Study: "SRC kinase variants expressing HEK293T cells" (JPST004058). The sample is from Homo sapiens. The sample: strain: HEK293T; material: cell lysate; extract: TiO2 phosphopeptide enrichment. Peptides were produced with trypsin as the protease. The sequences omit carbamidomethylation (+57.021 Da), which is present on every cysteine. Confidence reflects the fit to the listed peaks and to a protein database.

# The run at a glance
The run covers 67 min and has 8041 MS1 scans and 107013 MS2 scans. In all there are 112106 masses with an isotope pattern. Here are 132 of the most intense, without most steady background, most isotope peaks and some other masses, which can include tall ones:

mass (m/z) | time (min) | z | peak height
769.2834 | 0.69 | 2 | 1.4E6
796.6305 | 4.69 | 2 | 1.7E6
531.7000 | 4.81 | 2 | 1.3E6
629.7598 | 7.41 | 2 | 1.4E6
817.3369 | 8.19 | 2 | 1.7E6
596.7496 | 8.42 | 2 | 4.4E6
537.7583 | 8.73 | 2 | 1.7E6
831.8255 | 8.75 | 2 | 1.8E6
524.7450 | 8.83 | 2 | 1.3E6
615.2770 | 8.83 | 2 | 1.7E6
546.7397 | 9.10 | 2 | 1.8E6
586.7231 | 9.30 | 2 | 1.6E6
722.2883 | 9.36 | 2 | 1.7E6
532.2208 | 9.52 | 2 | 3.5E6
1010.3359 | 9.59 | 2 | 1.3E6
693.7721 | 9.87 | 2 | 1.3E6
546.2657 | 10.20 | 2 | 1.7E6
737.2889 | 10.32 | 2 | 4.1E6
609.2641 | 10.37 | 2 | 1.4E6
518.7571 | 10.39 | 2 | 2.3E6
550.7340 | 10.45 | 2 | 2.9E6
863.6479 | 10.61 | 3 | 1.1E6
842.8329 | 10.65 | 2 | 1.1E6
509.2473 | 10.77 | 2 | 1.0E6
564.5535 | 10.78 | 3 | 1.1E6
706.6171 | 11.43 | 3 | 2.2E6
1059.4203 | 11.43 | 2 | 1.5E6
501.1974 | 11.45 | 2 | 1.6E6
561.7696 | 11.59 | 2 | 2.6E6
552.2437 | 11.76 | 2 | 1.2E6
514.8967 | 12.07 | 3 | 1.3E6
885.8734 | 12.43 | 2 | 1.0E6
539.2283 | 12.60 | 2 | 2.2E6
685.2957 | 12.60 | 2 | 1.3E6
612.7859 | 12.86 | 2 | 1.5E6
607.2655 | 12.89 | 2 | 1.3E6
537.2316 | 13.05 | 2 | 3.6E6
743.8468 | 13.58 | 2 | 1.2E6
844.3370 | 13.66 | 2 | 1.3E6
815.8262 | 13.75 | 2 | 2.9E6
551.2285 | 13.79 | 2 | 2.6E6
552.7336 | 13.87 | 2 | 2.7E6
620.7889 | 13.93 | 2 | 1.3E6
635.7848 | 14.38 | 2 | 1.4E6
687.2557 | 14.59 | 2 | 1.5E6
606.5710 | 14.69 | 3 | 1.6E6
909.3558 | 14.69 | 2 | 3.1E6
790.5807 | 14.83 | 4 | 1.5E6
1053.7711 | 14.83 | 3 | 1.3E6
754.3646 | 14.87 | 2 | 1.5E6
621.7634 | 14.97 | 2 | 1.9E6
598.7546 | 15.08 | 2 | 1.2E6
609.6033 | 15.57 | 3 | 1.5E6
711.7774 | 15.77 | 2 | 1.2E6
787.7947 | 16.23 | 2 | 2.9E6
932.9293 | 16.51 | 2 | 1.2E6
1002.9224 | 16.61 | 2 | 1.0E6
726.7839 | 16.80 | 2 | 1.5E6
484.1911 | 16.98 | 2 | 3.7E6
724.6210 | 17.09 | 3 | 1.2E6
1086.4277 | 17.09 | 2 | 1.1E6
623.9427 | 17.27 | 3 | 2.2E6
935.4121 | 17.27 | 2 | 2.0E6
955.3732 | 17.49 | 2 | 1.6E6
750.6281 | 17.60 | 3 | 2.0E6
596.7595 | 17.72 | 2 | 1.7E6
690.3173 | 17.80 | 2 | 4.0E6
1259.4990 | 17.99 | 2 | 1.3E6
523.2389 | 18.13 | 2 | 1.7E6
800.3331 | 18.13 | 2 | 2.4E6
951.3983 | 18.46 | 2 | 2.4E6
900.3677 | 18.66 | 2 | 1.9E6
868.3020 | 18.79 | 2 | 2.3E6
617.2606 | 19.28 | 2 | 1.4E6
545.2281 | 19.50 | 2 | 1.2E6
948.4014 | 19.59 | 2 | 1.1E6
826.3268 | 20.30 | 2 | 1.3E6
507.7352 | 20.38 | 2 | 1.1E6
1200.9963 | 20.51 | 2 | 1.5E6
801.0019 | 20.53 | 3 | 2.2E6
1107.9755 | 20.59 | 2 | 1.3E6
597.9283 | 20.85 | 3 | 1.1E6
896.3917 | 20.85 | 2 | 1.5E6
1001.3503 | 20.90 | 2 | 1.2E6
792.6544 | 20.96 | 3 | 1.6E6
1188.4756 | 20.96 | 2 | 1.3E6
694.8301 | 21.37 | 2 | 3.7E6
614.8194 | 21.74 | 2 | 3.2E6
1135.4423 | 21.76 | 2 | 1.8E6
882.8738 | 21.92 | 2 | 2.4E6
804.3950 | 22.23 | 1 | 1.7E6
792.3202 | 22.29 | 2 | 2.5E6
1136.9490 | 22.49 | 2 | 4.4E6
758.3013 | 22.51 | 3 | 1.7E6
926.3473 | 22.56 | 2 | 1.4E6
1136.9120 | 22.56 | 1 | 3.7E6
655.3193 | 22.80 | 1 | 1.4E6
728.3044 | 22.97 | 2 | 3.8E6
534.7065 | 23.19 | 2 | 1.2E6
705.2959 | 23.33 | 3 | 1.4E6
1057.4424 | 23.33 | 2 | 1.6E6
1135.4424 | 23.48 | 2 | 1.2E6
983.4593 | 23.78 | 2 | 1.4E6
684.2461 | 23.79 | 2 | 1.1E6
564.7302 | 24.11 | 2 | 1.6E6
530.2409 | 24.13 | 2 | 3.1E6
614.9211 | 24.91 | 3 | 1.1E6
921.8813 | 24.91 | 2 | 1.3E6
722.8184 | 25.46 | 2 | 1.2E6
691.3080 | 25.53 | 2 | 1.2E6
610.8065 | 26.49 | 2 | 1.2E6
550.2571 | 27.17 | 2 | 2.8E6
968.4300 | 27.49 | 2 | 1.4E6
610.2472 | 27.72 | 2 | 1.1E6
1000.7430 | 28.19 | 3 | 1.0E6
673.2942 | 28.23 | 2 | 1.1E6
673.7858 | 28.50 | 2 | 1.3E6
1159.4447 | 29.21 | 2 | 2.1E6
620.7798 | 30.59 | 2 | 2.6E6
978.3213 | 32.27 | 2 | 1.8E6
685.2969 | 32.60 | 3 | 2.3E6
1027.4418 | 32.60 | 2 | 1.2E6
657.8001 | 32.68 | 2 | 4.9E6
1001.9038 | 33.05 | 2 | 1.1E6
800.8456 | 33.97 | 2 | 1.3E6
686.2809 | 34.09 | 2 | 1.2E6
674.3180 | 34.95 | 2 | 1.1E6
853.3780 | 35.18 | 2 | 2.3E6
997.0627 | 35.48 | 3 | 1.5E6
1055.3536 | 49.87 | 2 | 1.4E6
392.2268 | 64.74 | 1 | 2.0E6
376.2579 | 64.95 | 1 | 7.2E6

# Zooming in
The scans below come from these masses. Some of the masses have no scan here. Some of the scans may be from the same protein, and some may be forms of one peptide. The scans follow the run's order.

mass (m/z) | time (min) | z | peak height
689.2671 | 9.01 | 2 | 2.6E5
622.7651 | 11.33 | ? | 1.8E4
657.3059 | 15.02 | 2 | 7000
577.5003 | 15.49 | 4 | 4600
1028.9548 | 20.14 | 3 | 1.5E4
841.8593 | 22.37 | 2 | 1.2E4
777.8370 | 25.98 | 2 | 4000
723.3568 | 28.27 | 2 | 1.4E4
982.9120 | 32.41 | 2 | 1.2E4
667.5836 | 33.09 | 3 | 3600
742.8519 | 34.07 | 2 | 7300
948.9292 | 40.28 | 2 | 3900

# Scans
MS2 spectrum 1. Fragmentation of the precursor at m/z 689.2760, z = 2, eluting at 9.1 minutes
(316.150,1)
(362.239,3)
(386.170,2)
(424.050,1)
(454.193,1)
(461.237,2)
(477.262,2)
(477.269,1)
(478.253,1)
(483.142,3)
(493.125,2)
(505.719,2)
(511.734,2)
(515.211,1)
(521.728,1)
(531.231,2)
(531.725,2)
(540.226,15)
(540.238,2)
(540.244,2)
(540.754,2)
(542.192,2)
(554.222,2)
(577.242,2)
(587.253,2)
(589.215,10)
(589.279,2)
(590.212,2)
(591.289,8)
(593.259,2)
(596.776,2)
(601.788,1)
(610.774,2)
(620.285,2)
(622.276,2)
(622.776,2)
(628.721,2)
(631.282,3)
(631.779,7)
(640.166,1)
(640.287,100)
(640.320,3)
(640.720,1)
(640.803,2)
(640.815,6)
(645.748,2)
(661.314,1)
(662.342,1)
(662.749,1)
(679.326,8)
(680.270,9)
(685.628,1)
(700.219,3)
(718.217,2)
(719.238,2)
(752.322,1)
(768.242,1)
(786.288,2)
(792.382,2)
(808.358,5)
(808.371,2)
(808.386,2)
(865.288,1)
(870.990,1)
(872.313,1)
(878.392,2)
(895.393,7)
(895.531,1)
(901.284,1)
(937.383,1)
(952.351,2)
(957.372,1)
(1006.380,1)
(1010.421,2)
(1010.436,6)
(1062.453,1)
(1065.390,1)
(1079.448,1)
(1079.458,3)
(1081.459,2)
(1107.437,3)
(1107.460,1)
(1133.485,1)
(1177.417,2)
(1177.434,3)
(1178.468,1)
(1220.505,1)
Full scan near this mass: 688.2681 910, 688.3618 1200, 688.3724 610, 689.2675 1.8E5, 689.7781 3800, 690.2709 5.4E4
Fragment matches: no assignments
Call: unidentified

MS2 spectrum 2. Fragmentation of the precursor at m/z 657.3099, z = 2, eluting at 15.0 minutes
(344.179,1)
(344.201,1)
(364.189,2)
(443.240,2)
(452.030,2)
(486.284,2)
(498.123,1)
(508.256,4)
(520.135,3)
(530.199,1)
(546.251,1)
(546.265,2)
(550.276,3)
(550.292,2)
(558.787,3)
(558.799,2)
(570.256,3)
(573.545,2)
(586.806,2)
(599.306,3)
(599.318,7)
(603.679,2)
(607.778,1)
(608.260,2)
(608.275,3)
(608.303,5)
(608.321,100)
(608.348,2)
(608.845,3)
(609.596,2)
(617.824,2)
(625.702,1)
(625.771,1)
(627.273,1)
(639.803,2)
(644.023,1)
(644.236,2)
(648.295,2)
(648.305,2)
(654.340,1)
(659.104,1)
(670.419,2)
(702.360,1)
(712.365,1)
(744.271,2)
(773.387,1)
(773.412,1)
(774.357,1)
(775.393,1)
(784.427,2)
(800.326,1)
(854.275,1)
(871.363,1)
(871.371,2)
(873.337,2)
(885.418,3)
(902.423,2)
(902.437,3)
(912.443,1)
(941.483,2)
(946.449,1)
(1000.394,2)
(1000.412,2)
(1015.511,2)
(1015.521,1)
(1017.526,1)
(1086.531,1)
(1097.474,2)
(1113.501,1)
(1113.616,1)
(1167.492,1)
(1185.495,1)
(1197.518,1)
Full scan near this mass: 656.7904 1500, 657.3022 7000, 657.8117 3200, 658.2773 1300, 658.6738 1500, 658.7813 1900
Fragment matches:
644.236 → y5
800.326 → y6
871.371 → y7
1000.412 → y8
1113.501 → y9
607.778 → y10(2+)
784.427 → b7
1167.492 → b10
546.251 → y5-H3PO4
702.360 → y6-H3PO4
773.387 → y7-H3PO4
902.437 → y8-H3PO4
1015.521 → y9-H3PO4
508.256 → y9-H3PO4(2+)
1197.518 → y10-NH3
558.787 → y10-H3PO4(2+)
608.321 → precursor-H3PO4(2+)
648.305 → precursor-H2O(2+)
498.123 → internal NS(ph)SE
Call: VTLEARNS(ph)SEK
Confidence: leaning, 65%
Alternative assignments: VTLEARNSS(ph)EK, doubtful, 35%
The doubt is over which residue is modified.

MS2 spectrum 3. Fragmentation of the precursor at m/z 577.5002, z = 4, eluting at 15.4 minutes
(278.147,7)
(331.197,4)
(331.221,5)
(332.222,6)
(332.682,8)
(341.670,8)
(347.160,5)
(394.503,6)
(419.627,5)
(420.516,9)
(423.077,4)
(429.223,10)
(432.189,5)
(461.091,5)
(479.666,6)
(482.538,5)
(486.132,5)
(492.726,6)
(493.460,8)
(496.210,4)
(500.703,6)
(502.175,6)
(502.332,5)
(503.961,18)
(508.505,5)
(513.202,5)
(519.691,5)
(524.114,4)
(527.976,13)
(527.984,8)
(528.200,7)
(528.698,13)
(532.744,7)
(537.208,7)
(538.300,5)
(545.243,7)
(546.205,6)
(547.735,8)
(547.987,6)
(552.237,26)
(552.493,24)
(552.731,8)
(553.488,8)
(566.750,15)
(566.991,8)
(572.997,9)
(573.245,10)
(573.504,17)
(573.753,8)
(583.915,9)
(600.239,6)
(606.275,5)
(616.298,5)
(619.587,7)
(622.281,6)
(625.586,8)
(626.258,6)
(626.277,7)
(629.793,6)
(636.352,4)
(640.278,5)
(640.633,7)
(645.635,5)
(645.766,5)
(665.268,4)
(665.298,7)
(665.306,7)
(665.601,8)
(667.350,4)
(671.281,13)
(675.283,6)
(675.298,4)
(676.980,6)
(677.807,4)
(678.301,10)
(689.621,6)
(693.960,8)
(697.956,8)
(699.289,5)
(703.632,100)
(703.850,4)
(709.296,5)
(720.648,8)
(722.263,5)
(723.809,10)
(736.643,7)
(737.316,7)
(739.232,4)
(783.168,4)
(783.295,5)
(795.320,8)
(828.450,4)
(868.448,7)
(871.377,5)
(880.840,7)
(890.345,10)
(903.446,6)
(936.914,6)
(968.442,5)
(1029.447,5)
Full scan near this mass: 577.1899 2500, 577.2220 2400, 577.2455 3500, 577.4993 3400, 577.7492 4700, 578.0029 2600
Fragment matches:
331.221 → y2
606.275 → y4
347.160 → y5(2+)
795.320 → y12(2+)
625.586 → y14(3+)
671.281 → y15(3+)
703.632 → y16(3+)
527.976 → y16(4+)
552.237 → y17(4+)
429.223 → y3-NH3
675.298 → y5-H2O
278.147 → b3-H2O
572.997 → precursor-H2O(4+)
573.245 → precursor-NH3(4+)
552.493 → y17(4+) iso1
Call: TPPHERPY(ph)ACPVESCDRR
Confidence: leaning, 75%
Alternative assignments: T(ph)PPHERPYACPVESCDRR, doubtful, 10%; other, doubtful, 15%
The doubt is over which residue is modified.

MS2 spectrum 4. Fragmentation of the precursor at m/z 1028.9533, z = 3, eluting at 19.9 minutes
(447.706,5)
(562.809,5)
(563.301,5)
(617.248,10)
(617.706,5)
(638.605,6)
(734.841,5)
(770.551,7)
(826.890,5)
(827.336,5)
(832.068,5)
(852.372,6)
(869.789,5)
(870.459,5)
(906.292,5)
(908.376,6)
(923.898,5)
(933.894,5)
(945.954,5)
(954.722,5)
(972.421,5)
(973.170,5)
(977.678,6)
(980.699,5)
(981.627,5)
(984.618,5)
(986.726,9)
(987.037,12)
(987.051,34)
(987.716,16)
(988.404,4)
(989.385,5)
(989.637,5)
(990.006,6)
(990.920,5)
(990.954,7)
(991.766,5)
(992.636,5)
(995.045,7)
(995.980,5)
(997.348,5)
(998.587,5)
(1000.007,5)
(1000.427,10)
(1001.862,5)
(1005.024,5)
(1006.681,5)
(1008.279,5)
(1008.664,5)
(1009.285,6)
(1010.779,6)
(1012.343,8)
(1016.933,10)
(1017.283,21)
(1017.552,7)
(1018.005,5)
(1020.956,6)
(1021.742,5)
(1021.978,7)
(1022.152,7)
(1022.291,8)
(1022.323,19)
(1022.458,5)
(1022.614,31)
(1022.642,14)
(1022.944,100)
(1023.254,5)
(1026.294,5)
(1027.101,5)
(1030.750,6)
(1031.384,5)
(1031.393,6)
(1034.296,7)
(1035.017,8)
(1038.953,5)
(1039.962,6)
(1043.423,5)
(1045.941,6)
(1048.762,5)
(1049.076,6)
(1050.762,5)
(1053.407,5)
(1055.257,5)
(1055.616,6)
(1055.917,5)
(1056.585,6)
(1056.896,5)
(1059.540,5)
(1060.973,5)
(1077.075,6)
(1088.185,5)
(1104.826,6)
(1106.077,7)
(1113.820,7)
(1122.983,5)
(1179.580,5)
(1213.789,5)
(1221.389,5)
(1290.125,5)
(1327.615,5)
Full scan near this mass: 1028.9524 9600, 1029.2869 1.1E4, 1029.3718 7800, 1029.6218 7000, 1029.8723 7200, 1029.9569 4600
Fragment matches: no assignments
Call: unidentified

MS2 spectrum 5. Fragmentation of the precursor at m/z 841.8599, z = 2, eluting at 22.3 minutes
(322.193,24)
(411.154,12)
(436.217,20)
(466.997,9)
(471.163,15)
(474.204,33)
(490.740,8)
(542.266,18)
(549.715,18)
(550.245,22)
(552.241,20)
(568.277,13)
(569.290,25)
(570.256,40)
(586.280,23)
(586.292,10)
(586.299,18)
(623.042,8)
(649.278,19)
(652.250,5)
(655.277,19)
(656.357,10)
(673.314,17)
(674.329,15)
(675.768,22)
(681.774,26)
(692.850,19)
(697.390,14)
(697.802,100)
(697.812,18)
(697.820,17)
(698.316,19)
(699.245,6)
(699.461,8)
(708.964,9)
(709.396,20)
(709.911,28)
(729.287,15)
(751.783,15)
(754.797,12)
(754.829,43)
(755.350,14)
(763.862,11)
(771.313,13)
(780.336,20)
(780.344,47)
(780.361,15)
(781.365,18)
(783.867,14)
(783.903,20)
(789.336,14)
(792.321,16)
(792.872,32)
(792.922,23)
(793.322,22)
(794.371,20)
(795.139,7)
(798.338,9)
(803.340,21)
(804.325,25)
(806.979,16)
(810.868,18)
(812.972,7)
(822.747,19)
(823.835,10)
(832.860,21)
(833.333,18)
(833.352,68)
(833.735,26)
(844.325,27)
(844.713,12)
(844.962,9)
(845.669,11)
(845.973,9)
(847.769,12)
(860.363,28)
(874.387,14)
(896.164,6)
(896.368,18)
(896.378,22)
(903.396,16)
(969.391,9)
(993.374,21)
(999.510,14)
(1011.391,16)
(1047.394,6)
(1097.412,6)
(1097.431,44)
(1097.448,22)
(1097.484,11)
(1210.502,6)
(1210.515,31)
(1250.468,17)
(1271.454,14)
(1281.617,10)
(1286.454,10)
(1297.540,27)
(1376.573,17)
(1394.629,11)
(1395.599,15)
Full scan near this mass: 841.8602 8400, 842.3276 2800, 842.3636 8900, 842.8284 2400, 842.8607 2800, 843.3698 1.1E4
Fragment matches:
780.344 → y5
1097.431 → y8
1210.515 → y9
1297.540 → y10
649.278 → y10(2+)
697.802 → y11(2+)
754.829 → y12(2+)
798.338 → y13(2+)
586.280 → b6
673.314 → b7
993.374 → y7-NH3
1376.573 → y11-H2O
789.336 → y13-H2O(2+)
568.277 → b6-H2O
771.313 → b8-NH3
792.872 → precursor-H3PO4(2+)
832.860 → precursor-H2O(2+)
833.352 → precursor-NH3(2+)
Call: SSNPSISDDSY(ph)FRK
Confidence: confident, 99%

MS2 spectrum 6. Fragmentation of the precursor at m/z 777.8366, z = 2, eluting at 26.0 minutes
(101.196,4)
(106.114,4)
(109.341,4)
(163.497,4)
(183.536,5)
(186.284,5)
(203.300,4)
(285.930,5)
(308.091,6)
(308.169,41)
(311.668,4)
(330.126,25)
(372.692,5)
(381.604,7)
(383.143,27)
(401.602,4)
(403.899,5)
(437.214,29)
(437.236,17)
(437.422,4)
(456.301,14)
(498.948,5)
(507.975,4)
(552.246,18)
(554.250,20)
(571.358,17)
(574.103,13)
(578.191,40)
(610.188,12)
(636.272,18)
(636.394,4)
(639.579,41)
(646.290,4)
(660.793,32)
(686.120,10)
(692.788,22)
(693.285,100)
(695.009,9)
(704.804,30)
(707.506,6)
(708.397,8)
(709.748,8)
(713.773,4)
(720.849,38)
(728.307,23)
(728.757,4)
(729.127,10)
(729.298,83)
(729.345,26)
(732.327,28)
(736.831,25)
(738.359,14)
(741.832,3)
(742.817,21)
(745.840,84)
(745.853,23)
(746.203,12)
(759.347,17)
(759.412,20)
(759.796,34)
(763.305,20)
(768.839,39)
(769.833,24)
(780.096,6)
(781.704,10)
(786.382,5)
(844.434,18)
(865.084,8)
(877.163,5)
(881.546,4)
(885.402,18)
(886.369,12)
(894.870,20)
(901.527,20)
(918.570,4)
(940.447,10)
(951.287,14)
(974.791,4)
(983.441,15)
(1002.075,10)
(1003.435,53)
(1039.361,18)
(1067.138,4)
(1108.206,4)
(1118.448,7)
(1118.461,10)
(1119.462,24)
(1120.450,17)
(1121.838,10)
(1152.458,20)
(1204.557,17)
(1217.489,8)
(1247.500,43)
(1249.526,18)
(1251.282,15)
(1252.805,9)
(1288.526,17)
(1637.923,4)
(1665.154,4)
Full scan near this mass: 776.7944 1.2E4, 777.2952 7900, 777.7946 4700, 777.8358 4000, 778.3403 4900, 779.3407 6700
Fragment matches:
759.347 → y5
1003.435 → y7
1118.461 → y8
1247.500 → y9
692.788 → y10(2+)
728.307 → y11(2+)
308.169 → b3
437.214 → b4
552.246 → b5
1039.361 → b8
745.840 → precursor-CH4SO(2+)
768.839 → precursor-H2O(2+)
Call: VAHEDPM(ox)Y(ph)DIIR
Confidence: confident, 99%

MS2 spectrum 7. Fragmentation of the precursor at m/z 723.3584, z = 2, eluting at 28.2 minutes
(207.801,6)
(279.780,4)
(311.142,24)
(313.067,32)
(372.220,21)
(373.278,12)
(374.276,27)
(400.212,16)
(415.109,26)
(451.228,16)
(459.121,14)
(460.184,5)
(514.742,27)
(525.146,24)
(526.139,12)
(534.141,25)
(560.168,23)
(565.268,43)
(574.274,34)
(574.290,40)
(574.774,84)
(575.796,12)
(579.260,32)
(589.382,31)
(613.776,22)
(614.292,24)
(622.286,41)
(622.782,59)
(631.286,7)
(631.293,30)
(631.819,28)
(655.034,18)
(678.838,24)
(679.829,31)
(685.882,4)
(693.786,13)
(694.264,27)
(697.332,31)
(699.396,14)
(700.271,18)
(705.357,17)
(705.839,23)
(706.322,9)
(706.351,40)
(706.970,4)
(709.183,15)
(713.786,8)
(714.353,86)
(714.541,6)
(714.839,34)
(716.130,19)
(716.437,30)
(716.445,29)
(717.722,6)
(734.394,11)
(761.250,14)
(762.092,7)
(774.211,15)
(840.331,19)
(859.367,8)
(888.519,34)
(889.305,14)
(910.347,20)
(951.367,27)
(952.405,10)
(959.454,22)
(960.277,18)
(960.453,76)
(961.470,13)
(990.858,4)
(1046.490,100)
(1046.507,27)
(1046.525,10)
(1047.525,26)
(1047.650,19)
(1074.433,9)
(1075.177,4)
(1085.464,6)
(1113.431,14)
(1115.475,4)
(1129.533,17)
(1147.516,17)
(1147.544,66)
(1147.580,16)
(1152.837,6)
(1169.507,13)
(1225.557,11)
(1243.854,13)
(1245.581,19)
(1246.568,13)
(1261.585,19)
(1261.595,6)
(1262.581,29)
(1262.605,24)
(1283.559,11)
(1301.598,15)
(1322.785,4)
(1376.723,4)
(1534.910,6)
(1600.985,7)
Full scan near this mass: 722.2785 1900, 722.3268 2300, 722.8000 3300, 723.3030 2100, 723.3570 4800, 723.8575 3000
Fragment matches:
373.278 → y3
716.437 → y6
959.454 → y7
1046.490 → y8
1147.544 → y9
574.274 → y9(2+)
1261.585 → y10
631.293 → y10(2+)
400.212 → b4
699.396 → y6-NH3
514.742 → y8-H2O(2+)
1129.533 → y9-H2O
565.268 → y9-H2O(2+)
622.286 → y10-H2O(2+)
622.782 → y10-NH3(2+)
678.838 → y11-H2O(2+)
840.331 → b7-H2O
1169.507 → b10-NH3
714.353 → precursor-H2O(2+)
714.839 → precursor-NH3(2+)
1262.581 → y10 iso1
Call: ALNTSY(ph)QSQLIK
Confidence: confident, 99%

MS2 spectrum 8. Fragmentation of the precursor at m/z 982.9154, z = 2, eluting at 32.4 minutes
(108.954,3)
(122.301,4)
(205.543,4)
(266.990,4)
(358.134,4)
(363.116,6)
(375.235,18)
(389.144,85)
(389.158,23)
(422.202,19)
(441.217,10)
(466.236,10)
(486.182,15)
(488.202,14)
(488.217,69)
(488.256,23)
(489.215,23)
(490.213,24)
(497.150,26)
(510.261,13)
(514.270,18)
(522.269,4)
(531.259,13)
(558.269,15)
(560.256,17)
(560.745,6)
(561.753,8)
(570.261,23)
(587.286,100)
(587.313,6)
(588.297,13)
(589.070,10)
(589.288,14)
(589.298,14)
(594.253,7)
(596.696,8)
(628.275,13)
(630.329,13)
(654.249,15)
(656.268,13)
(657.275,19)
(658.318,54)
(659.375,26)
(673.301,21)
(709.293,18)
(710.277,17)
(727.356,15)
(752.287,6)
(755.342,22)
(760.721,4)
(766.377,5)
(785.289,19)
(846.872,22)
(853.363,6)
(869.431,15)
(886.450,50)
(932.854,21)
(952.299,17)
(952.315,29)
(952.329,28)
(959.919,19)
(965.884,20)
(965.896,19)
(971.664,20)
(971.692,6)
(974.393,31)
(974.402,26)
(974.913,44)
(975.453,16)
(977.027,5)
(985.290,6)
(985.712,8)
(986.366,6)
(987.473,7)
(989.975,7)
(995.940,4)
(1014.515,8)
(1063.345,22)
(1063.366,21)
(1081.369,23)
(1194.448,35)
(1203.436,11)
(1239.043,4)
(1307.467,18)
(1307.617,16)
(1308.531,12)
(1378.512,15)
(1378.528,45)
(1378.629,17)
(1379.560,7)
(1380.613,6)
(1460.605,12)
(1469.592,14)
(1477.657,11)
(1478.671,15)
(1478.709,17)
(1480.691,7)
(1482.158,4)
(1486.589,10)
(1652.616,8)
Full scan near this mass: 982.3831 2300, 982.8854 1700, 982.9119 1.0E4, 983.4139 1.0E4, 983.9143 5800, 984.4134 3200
Fragment matches:
422.202 → y4
594.253 → y6
709.293 → y7
952.315 → y8
654.249 → y11(2+)
1378.528 → y12
853.363 → y15(2+)
389.144 → b3
488.217 → b4
587.286 → b5
658.318 → b6
1486.589 → b12
1063.345 → y9-NH3
1460.605 → y13-NH3
570.261 → b5-NH3
755.342 → b7-NH3
1469.592 → b12-NH3
630.329 → a6
974.393 → precursor-NH3(2+)
Call: MQEVVANLQY(ph)DDGSGMK
Confidence: confident, 99%

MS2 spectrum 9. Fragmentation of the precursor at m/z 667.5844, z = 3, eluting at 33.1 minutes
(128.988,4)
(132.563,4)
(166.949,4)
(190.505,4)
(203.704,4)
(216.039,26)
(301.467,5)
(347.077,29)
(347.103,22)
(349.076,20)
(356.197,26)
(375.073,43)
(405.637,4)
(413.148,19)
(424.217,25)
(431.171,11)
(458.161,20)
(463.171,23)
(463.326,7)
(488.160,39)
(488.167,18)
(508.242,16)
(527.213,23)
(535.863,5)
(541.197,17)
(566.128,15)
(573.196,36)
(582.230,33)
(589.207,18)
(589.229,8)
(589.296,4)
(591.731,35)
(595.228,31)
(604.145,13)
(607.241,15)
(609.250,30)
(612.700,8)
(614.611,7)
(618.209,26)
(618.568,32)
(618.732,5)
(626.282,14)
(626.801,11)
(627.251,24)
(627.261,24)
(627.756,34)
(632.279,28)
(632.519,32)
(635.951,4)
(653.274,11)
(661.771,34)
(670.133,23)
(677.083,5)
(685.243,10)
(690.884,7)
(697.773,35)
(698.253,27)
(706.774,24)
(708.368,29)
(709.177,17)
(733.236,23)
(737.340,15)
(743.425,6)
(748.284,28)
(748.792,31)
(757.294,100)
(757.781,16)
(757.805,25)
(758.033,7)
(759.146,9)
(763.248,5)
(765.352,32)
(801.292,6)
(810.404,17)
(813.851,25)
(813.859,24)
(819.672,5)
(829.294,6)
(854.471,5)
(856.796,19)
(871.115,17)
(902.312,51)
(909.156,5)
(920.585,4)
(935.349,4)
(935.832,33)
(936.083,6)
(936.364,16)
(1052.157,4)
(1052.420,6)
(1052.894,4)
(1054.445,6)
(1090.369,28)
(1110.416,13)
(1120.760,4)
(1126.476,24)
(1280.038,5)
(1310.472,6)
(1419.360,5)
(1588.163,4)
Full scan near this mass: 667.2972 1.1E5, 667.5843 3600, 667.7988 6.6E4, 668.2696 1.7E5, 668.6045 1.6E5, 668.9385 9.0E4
Fragment matches:
424.217 → y4
1052.420 → y8
706.774 → y11(2+)
757.294 → y12(2+)
935.349 → y14(2+)
375.073 → b2
488.160 → b3
589.207 → b4
582.230 → y9-H2O(2+)
698.253 → y11-NH3(2+)
748.284 → y12-H2O(2+)
347.077 → a2
604.145 → internal CAEY(ph)
216.039 → imm. Y(ph)
748.792 → y12-H2O(2+) iso1
Call: MY(ph)ITCAEY(ph)THFYGGK
Confidence: fairly confident, 85%
Alternative assignments: other, doubtful, 15%

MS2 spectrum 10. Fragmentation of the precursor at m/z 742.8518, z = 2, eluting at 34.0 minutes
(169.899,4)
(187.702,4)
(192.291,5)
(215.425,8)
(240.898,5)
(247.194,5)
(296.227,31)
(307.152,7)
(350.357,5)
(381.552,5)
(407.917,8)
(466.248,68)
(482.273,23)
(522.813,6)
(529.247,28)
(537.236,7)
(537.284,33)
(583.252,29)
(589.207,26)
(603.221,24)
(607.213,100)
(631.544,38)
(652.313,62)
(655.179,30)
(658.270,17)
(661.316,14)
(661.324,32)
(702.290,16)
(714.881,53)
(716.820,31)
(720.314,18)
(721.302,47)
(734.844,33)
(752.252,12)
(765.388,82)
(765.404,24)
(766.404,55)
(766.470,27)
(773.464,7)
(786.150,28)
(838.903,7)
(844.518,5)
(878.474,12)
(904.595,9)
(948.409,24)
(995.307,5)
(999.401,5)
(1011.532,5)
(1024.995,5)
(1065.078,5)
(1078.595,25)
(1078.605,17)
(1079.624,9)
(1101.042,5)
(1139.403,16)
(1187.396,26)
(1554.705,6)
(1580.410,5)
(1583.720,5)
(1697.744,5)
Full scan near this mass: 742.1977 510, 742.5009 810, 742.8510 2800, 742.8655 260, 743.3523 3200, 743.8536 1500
Fragment matches:
466.248 → y4
537.284 → y5
652.313 → y6
765.404 → y7
878.474 → y8
1078.605 → y10
661.316 → y11(2+)
607.213 → b4
720.314 → b5
948.409 → b7
589.207 → b4-H2O
702.290 → b5-H2O
Call: YY(ph)VTIIDAPGHR
Confidence: fairly confident, 95%

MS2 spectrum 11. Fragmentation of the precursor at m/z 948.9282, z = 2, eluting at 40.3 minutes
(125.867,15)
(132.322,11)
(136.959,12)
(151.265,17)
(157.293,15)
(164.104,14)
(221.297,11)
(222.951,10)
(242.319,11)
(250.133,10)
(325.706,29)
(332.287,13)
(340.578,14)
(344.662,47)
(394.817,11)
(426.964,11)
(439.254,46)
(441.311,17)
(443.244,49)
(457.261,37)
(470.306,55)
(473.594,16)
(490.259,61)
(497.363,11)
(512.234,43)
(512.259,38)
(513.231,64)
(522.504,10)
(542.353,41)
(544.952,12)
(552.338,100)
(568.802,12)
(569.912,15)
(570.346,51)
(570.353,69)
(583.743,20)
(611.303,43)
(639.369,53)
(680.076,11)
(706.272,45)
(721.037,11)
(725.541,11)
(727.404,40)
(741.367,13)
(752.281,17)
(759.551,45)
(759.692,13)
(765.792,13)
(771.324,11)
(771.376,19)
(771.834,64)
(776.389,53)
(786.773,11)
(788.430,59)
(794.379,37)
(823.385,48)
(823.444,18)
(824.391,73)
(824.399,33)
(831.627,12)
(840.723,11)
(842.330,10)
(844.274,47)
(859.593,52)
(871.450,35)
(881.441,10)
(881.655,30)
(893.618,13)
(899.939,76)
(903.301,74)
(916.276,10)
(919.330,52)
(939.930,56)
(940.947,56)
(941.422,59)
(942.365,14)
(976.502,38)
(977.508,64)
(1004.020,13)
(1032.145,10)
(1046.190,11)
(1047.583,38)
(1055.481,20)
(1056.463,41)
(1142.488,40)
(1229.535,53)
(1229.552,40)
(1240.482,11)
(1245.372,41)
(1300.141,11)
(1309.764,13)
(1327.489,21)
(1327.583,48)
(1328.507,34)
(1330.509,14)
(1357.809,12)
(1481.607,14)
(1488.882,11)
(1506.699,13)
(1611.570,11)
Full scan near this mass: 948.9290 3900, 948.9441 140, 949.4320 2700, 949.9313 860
Fragment matches:
512.234 → y4
611.303 → y5
823.385 → y7
1240.482 → y10
771.324 → y13(2+)
570.353 → b5
1055.481 → y9-H3PO4
1142.488 → y10-H3PO4
1229.535 → y11-H3PO4
706.272 → y12-NH3(2+)
552.338 → b5-H2O
639.369 → b6-H2O
976.502 → b9-H3PO4
1056.463 → b9-H2O
542.353 → a5
899.939 → precursor-H3PO4(2+)
939.930 → precursor-H2O(2+)
Call: LLELTSSYS(ph)PDVSDYK
Confidence: fairly confident, 85%
Alternative assignments: other, doubtful, 15%

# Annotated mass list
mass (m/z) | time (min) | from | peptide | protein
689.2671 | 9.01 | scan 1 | unknown | -
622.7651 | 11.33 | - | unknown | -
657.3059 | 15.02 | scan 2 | VTLEARNS(ph)SEK (site uncertain) | COIL
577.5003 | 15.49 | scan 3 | TPPHERPY(ph)ACPVESCDRR (site uncertain) | EGR1
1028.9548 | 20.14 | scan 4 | unknown | -
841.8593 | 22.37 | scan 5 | SSNPSISDDSY(ph)FRK | SUGP2
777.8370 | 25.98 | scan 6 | VAHEDPM(ox)Y(ph)DIIR | RP9
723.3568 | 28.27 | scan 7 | ALNTSY(ph)QSQLIK | EGR1
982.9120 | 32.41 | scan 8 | MQEVVANLQY(ph)DDGSGMK | DDB1
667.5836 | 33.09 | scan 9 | MY(ph)ITCAEY(ph)THFYGGK | PPIL2
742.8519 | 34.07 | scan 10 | YY(ph)VTIIDAPGHR | EEF1A1 (or a close relative)
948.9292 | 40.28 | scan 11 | LLELTSSYS(ph)PDVSDYK | COIL

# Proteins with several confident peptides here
- Scans 2 and 11: 2 peptides of Coilin (COIL, P38432). These scans cover residues 264-274 and 481-496 of its 576 residues.
- Scans 3 and 7: 2 peptides of Early growth response protein 1 (EGR1, P18146). These scans cover residues 306-317 and 331-348 of its 543 residues.